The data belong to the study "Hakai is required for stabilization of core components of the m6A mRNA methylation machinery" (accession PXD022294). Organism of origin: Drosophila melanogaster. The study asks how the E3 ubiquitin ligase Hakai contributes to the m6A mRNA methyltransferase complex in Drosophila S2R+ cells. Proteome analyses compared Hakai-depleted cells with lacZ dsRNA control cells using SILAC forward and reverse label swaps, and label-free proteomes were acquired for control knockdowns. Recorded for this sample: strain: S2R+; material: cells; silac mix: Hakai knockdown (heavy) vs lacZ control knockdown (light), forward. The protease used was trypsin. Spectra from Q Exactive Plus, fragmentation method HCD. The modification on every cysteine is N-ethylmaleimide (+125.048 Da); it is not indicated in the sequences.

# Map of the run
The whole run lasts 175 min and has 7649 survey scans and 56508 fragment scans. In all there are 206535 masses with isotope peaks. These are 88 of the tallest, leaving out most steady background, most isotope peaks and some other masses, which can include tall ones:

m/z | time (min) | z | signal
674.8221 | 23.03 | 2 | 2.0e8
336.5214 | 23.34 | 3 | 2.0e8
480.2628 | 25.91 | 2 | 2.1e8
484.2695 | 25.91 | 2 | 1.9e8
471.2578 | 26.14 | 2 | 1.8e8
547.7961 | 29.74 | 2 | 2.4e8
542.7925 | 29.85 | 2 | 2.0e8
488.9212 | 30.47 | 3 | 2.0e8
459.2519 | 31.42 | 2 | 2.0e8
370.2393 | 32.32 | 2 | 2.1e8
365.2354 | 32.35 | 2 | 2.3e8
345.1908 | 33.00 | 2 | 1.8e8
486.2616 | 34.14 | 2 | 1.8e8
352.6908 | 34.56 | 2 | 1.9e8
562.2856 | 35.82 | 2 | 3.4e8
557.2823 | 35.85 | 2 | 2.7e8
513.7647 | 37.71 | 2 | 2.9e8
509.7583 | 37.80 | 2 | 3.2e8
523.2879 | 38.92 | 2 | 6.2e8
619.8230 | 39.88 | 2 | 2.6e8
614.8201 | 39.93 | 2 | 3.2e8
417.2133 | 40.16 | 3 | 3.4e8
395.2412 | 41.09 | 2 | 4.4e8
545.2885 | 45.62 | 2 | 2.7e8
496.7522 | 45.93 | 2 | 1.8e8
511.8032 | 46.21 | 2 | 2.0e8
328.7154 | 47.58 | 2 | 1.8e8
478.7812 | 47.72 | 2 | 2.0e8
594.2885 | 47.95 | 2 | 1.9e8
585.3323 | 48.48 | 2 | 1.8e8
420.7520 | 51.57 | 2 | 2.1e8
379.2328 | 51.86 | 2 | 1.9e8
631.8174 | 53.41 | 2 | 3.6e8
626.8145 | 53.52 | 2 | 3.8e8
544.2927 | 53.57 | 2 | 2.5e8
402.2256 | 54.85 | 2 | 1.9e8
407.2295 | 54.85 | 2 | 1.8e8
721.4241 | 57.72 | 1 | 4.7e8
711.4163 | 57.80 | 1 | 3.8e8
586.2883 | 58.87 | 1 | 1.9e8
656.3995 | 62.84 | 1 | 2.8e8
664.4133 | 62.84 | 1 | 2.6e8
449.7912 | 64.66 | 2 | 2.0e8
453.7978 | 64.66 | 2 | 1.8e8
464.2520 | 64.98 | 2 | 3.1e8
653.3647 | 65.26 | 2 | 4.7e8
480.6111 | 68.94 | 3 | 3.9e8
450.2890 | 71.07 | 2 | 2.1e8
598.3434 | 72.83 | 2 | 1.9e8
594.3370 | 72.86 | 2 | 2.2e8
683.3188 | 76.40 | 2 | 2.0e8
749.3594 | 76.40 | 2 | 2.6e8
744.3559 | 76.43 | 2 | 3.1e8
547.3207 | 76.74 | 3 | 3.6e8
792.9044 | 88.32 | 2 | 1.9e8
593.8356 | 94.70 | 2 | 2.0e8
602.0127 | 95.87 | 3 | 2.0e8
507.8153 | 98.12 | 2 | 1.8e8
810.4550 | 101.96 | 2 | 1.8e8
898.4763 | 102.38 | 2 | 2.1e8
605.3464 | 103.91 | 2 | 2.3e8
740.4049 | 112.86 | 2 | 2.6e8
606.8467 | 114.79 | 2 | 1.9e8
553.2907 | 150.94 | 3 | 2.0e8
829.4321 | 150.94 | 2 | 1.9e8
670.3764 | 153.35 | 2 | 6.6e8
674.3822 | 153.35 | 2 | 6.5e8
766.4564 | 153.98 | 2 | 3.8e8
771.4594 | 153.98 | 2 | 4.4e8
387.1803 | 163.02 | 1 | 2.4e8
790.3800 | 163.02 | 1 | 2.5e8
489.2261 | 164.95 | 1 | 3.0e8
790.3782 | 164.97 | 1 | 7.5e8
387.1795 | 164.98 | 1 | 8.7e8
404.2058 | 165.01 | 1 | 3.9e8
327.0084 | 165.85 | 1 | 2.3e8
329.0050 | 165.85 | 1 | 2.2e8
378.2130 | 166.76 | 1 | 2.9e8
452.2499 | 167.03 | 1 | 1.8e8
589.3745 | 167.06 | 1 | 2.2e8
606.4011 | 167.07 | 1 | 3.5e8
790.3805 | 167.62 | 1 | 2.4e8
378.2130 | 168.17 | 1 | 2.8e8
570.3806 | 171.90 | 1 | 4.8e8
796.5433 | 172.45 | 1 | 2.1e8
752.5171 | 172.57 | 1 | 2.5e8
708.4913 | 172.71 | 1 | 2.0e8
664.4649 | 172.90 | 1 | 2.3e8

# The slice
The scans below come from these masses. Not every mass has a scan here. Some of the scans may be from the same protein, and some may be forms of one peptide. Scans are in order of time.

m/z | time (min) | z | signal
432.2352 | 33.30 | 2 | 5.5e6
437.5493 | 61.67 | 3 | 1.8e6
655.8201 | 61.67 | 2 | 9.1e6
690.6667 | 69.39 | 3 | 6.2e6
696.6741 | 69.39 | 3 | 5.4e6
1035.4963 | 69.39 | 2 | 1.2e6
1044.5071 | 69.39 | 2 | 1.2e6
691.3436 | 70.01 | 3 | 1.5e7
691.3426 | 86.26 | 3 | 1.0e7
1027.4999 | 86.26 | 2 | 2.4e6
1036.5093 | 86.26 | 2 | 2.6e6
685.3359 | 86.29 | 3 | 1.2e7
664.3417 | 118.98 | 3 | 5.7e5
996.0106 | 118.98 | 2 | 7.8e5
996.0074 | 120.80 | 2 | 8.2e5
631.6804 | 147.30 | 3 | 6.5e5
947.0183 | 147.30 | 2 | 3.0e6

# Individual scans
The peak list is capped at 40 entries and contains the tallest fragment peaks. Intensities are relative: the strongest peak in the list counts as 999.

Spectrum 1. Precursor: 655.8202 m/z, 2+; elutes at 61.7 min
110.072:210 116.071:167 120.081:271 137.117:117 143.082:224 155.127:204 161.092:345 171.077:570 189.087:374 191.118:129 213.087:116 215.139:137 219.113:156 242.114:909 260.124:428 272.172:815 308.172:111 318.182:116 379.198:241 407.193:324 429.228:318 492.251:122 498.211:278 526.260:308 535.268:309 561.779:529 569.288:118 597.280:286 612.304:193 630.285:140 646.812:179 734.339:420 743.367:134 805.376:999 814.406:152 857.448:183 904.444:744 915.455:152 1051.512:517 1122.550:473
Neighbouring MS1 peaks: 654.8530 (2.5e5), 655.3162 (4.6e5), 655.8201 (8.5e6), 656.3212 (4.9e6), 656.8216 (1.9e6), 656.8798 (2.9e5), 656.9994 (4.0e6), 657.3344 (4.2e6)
Top candidate: STAFVAHVCDK[+8.0142]
Match confidence: 0.99
Protein: Apoptosis inhibitor 5 homolog (cass, Q9V431)
Explained peaks: 110.072 immonium H, 120.081 immonium F, 137.117 y1-H2O, 155.127 y1, 161.092 a2, 171.077 b2-H2O, 189.087 b2, 191.118 int(AF-CO), 219.113 int(AF), 242.114 b3-H2O, 260.124 b3, 308.172 int(VAH), 318.182 int(AFV), 379.198 a4, 407.193 b4, 498.211 y3, 526.260 y8++, 561.779 y9++, 597.280 y4, 612.304 y10++, 646.812 precursor-H2O++, 734.339 y5, 805.376 y6, 904.444 y7, 1051.512 y8, 1122.550 y9

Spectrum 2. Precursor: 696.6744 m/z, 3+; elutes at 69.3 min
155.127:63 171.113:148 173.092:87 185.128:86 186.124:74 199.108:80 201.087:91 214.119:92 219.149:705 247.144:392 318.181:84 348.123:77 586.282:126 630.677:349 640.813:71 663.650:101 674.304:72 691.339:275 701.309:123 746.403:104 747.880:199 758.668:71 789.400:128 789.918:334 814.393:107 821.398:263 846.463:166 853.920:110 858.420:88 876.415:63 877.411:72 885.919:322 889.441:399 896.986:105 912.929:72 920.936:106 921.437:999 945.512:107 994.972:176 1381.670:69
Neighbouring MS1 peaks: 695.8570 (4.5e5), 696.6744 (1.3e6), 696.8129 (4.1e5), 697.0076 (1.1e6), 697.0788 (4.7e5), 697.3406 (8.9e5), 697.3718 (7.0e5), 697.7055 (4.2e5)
Top candidate: VFAEM[+15.9949]ITNTDK[+8.0142]LDNASER[+10.0083]
Match confidence: 0.99
Protein: Apoptosis inhibitor 5 homolog (cass, Q9V431)
Explained peaks: 173.092 int(AE-CO), 185.128 y1, 201.087 int(AE), 219.149 a2, 247.144 b2, 318.181 b3, 348.123 int(AEM[+15.9949]), 586.282 y5, 640.813 y11++, 663.650 y17+++, 691.339 y12++, 701.309 y6, 747.880 y13++, 789.400 y14-CH4SO++, 814.393 y7, 821.398 y14++, 853.920 y15-CH4SO++, 877.411 y15-NH3++, 885.919 y15++, 889.441 y16-CH4SO++, 912.929 y16-NH3++, 921.437 y16++, 994.972 y17++, 1381.670 y12

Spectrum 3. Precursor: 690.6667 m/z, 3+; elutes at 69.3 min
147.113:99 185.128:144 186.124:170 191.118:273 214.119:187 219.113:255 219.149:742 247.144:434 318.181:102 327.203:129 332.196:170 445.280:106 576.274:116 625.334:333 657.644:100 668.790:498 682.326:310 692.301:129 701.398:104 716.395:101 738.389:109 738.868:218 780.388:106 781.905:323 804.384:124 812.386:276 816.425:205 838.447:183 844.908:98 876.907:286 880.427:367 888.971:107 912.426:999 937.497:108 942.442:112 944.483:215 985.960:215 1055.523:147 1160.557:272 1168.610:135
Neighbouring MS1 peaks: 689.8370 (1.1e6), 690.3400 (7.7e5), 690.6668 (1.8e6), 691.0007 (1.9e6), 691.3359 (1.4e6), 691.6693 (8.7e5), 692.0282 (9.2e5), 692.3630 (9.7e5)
Compared with scan 2, the neutral mass is about 18.02 Da lighter. Shared peaks include that scan's b2 and b3. Shifted by that mass, divided by the ion's charge: that scan's y12++ to 682.326, y13++ to 738.868, y14++ to 812.386, y15++ to 876.907, y16++ to 912.426.
Top candidate: VFAEM[+15.9949]ITNTDKLDNASER
Match confidence: 0.90
Protein: Apoptosis inhibitor 5 homolog (cass, Q9V431)
Explained peaks: 191.118 int(FA-CO), 219.113 int(FA), 219.149 a2, 247.144 b2, 318.181 b3, 576.274 y5, 657.644 y17+++, 682.326 y12++, 738.868 y13++, 780.388 y14-CH4SO++, 804.384 y7, 812.386 y14++, 844.908 y15-CH4SO++, 876.907 y15++, 880.427 y16-CH4SO++, 912.426 y16++, 985.960 y17++

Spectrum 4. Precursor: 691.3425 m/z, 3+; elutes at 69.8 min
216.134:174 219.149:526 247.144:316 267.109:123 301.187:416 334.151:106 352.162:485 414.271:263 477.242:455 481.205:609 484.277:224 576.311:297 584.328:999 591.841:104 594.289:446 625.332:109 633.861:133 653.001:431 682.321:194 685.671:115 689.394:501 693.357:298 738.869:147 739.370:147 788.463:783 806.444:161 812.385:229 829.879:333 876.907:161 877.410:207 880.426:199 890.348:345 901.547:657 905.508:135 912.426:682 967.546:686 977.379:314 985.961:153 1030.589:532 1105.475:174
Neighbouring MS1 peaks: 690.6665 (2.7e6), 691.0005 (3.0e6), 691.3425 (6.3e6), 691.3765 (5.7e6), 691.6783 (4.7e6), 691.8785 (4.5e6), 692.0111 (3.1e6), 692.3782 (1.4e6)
Top candidate: VFAEM[+15.9949]ITNTDKLDNASER at M+2
Match confidence: 0.80
Alternative assignments: another sequence or form [0.20]
Protein: Apoptosis inhibitor 5 homolog (cass, Q9V431), if the peptide is right
Explained peaks: 219.149 a2, 247.144 b2, 682.321 y12++, 738.869 y13++, 739.370 y13++ 13C, 812.385 y14++, 876.907 y15++, 877.410 y15++ 13C, 880.426 y16-CH4SO++, 912.426 y16++, 985.961 y17++

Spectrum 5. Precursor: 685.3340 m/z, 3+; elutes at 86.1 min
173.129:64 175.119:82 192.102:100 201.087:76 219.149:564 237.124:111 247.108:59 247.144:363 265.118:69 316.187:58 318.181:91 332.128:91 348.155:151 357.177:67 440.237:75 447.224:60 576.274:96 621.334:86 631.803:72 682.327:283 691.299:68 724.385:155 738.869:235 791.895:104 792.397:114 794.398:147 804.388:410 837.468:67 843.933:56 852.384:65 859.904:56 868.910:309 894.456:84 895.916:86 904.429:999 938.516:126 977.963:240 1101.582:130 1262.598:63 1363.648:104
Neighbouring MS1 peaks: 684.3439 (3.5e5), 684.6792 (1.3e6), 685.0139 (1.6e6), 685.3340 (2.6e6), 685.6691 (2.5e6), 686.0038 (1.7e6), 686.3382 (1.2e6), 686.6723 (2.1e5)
Compared with scan 3, this peptide measures about 16.00 Da lighter. Shared peaks include that scan's b2, b3, y5, y7, y12++ and y13++. Shifted by that mass, divided by the ion's charge: scan 3's y15++ to 868.910, y16++ to 904.429, y17++ to 977.963.
Top candidate: VFAEMITNTDKLDNASER
Match confidence: 0.99
Protein: Apoptosis inhibitor 5 homolog (cass, Q9V431)
Explained peaks: 175.119 y1, 201.087 int(AE), 219.149 a2, 247.144 b2, 318.181 b3, 332.128 int(AEM), 348.155 int(FAE), 447.224 b4, 576.274 y5, 631.803 y11++, 682.327 y12++, 691.299 y6, 738.869 y13++, 792.397 b7, 804.388 y7, 859.904 y15-H2O++, 868.910 y15++, 895.916 y16-NH3++, 904.429 y16++, 977.963 y17++, 1262.598 y11, 1363.648 y12

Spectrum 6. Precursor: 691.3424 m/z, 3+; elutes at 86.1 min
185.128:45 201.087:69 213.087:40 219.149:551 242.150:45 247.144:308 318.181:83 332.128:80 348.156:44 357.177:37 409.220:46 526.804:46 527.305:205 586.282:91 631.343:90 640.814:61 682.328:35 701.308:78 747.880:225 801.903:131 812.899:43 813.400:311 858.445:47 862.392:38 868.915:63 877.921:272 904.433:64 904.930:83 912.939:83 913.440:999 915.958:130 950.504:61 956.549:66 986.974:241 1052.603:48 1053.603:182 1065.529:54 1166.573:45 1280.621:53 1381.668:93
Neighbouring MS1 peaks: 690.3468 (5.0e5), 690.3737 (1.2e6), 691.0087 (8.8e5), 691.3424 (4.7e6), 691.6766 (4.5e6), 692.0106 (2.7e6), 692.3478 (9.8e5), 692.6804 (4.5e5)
Against scan 2, this peptide measures about 16.00 Da lighter. Shared peaks include that scan's b2, b3, y1, y5, y6, y11++, y12 and y13++. Moved by the same mass, divided by the ion's charge: that scan's y14++ to 813.400, y15++ to 877.921, y16++ to 913.440, y17++ to 986.974.
Top candidate: VFAEMITNTDK[+8.0142]LDNASER[+10.0083]
Match confidence: 0.99
Protein: Apoptosis inhibitor 5 homolog (cass, Q9V431)
Explained peaks: 185.128 y1, 201.087 int(AE), 219.149 a2, 247.144 b2, 318.181 b3, 332.128 int(AEM), 348.156 int(FAE), 586.282 y5, 640.814 y11++, 682.328 y12-H2O++, 701.308 y6, 747.880 y13++, 813.400 y14++, 868.915 y15-H2O++, 877.921 y15++, 904.433 y16-H2O++, 904.930 y16-NH3++, 913.440 y16++, 950.504 y8, 986.974 y17++, 1065.529 y9, 1166.573 y10, 1280.621 y11, 1381.668 y12

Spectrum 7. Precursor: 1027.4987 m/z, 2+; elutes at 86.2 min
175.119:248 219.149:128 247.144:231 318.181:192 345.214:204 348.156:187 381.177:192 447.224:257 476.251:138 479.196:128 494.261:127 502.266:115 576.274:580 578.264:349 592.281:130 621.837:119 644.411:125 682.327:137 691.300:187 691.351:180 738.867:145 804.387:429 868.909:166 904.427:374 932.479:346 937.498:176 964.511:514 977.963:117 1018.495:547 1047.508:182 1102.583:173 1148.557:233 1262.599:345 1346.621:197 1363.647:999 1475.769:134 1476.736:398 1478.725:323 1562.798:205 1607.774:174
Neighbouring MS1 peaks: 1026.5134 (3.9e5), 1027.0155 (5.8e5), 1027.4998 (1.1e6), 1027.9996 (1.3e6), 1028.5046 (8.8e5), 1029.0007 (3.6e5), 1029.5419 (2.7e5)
Same neutral mass as scan 5, in a different charge state and at about the same time. The peaks in common include scan 5's y7, y11, y12, y12++, y13++, y15++, y16++ and y17++.
Top candidate: VFAEMITNTDKLDNASER
Match confidence: 0.99
Protein: Apoptosis inhibitor 5 homolog (cass, Q9V431)
Explained peaks: 175.119 y1, 219.149 a2, 247.144 b2, 318.181 b3, 348.156 int(FAE), 447.224 b4, 479.196 int(FAEM), 576.274 y5, 578.264 b5, 682.327 y12++, 691.300 y6, 691.351 b6, 738.867 y13++, 804.387 y7, 868.909 y15++, 904.427 y16++, 932.479 y8, 977.963 y17++, 1018.495 precursor-H2O++, 1047.508 y9, 1148.557 y10, 1262.599 y11, 1346.621 y12-NH3, 1363.647 y12, 1476.736 y13, 1478.725 b13, 1607.774 y14

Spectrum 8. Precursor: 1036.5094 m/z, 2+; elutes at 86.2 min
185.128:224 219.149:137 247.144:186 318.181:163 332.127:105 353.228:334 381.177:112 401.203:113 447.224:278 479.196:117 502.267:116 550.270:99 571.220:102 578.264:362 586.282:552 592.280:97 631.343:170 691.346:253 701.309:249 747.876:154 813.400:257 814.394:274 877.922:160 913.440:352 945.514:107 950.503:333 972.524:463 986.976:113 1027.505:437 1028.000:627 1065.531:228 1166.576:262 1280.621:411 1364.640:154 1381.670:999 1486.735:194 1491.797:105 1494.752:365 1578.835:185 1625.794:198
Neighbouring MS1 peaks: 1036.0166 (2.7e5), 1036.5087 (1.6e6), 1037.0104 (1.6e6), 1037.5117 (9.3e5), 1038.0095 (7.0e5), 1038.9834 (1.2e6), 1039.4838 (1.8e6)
Same neutral mass as scan 6, in a different charge state and at about the same time. Shared peaks include scan 6's y10, y11, y12, y13++, y14++, y15++, y16++ and y17++.
Top candidate: VFAEMITNTDK[+8.0142]LDNASER[+10.0083]
Match confidence: 0.99
Protein: Apoptosis inhibitor 5 homolog (cass, Q9V431)
Explained peaks: 185.128 y1, 219.149 a2, 247.144 b2, 318.181 b3, 332.127 int(AEM), 401.203 y3, 447.224 b4, 479.196 int(FAEM), 550.270 a5, 578.264 b5, 586.282 y5, 691.346 b6, 701.309 y6, 747.876 y13++, 813.400 y14++, 814.394 y7, 877.922 y15++, 913.440 y16++, 950.503 y8, 986.976 y17++, 1027.505 precursor-H2O++, 1028.000 precursor-NH3++, 1065.531 y9, 1166.576 y10, 1280.621 y11, 1364.640 y12-NH3, 1381.670 y12, 1486.735 b13, 1494.752 y13, 1625.794 y14

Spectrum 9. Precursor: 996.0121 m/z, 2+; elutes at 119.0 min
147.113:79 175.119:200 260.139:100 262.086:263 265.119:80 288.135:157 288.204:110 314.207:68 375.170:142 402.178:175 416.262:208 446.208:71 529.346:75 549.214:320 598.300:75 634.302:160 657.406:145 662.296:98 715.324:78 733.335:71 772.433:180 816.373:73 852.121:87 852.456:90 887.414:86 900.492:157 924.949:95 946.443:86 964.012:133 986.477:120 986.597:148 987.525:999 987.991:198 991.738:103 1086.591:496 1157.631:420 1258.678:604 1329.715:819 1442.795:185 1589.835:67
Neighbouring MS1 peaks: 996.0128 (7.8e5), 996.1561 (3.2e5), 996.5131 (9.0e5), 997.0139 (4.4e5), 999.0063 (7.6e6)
Top candidate: TWNM[+15.9949]IATAVSQDQIQLR
Match confidence: 0.99
Protein: Apoptosis inhibitor 5 homolog (cass, Q9V431)
Explained peaks: 175.119 y1, 260.139 a2, 262.086 int(NM[+15.9949]), 288.135 b2, 288.204 y2, 375.170 int(NM[+15.9949]I), 402.178 b3, 416.262 y3, 446.208 int(NM[+15.9949]IA), 529.346 y4, 549.214 b4, 598.300 b5-CH4SO, 634.302 a5, 657.406 y5, 662.296 b5, 715.324 b6-H2O, 733.335 b6, 772.433 y6, 816.373 b7-H2O, 887.414 b8-H2O, 900.492 y7, 964.012 precursor-CH4SO++, 986.477 b9-H2O, 987.525 y8, 1086.591 y9, 1157.631 y10, 1258.678 y11, 1329.715 y12, 1442.795 y13, 1589.835 y14

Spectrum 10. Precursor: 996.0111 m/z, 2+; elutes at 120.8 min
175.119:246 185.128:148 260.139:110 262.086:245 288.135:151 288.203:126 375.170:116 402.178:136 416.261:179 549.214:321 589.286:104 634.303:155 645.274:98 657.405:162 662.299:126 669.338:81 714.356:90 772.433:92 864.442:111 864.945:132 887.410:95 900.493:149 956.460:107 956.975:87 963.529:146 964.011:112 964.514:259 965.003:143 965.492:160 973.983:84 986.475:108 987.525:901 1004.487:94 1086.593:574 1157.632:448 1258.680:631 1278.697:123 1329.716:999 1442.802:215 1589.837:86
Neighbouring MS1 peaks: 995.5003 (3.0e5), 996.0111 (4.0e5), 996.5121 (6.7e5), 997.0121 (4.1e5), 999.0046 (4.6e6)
The same precursor as scan 9, but 2 min later. Recurring here: scan 9's y7, y8, y9, y10, y11, y12, y13 and y14.
Top candidate: TWNM[+15.9949]IATAVSQDQIQLR
Match confidence: 0.99
Protein: Apoptosis inhibitor 5 homolog (cass, Q9V431)
Explained peaks: 175.119 y1, 185.128 int(IA), 260.139 a2, 262.086 int(NM[+15.9949]), 288.135 b2, 288.203 y2, 375.170 int(NM[+15.9949]I), 402.178 b3, 416.261 y3, 549.214 b4, 634.303 a5, 645.274 b5-NH3, 657.405 y5, 662.299 b5, 669.338 b6-CH4SO, 772.433 y6, 887.410 b8-H2O, 900.493 y7, 964.011 precursor-CH4SO++, 986.475 b9-H2O, 987.525 y8, 1004.487 b9, 1086.593 y9, 1157.632 y10, 1258.680 y11, 1329.716 y12, 1442.802 y13, 1589.837 y14

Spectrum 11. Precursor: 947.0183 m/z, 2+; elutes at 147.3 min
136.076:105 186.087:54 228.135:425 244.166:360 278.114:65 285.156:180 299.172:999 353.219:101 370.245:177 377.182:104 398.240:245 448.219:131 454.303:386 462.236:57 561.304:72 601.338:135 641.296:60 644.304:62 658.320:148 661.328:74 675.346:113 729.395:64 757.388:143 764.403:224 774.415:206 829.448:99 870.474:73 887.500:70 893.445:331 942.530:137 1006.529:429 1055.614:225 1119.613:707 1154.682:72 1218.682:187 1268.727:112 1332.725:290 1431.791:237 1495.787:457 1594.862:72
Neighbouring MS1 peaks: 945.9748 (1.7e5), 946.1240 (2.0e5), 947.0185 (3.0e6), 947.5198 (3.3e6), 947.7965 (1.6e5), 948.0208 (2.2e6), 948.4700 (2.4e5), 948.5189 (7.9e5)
Top candidate: INAVYNVLLEYM[+15.9949]PLPK
Match confidence: 0.99
Protein: Apoptosis inhibitor 5 homolog (cass, Q9V431)
Explained peaks: 136.076 immonium Y, 186.087 int(NA), 228.135 b2, 244.166 y2, 278.114 int(YN), 285.156 int(NAV), 299.172 b3, 370.245 a4, 377.182 int(VYN), 398.240 b4, 448.219 int(NAVY), 454.303 y4, 561.304 b5, 601.338 y5, 658.320 b6-NH3, 675.346 b6, 757.388 b7-NH3, 764.403 y6, 774.415 b7, 829.448 y7-CH4SO, 870.474 b8-NH3, 887.500 b8, 893.445 y7, 942.530 y8-CH4SO, 1006.529 y8, 1055.614 y9-CH4SO, 1119.613 y9, 1154.682 y10-CH4SO, 1218.682 y10, 1268.727 y11-CH4SO, 1332.725 y11, 1431.791 y12-CH4SO, 1495.787 y12, 1594.862 y13

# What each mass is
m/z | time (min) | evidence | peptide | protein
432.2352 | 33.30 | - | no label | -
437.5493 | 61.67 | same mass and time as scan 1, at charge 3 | STAFVAHVCDK[+8.0142] | cass
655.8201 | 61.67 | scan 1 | STAFVAHVCDK[+8.0142] | cass
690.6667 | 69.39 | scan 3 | VFAEM[+15.9949]ITNTDKLDNASER | cass
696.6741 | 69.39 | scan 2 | VFAEM[+15.9949]ITNTDK[+8.0142]LDNASER[+10.0083] | cass
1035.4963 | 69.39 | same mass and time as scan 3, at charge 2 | VFAEM[+15.9949]ITNTDKLDNASER | cass
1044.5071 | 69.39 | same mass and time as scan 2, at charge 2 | VFAEM[+15.9949]ITNTDK[+8.0142]LDNASER[+10.0083] | cass
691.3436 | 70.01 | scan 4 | VFAEM[+15.9949]ITNTDKLDNASER at M+2 (uncertain) | cass, if the peptide is right
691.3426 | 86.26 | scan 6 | VFAEMITNTDK[+8.0142]LDNASER[+10.0083] | cass
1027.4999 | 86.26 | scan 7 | VFAEMITNTDKLDNASER | cass
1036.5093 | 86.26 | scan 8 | VFAEMITNTDK[+8.0142]LDNASER[+10.0083] | cass
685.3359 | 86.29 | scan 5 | VFAEMITNTDKLDNASER | cass
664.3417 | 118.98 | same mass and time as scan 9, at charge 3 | TWNM[+15.9949]IATAVSQDQIQLR | cass
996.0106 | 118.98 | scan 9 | TWNM[+15.9949]IATAVSQDQIQLR | cass
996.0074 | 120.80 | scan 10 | TWNM[+15.9949]IATAVSQDQIQLR | cass
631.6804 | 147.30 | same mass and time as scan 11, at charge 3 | INAVYNVLLEYM[+15.9949]PLPK | cass
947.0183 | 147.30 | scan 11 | INAVYNVLLEYM[+15.9949]PLPK | cass

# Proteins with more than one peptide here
- Scans 1, 2, 3, 5, 6, 7, 8, 9, 10 and 11: 4 peptides of Apoptosis inhibitor 5 homolog (cass, Q9V431). These scans cover residues 260-270, 276-292 and 296-329 of its 536 residues. Scan 4 may belong here too.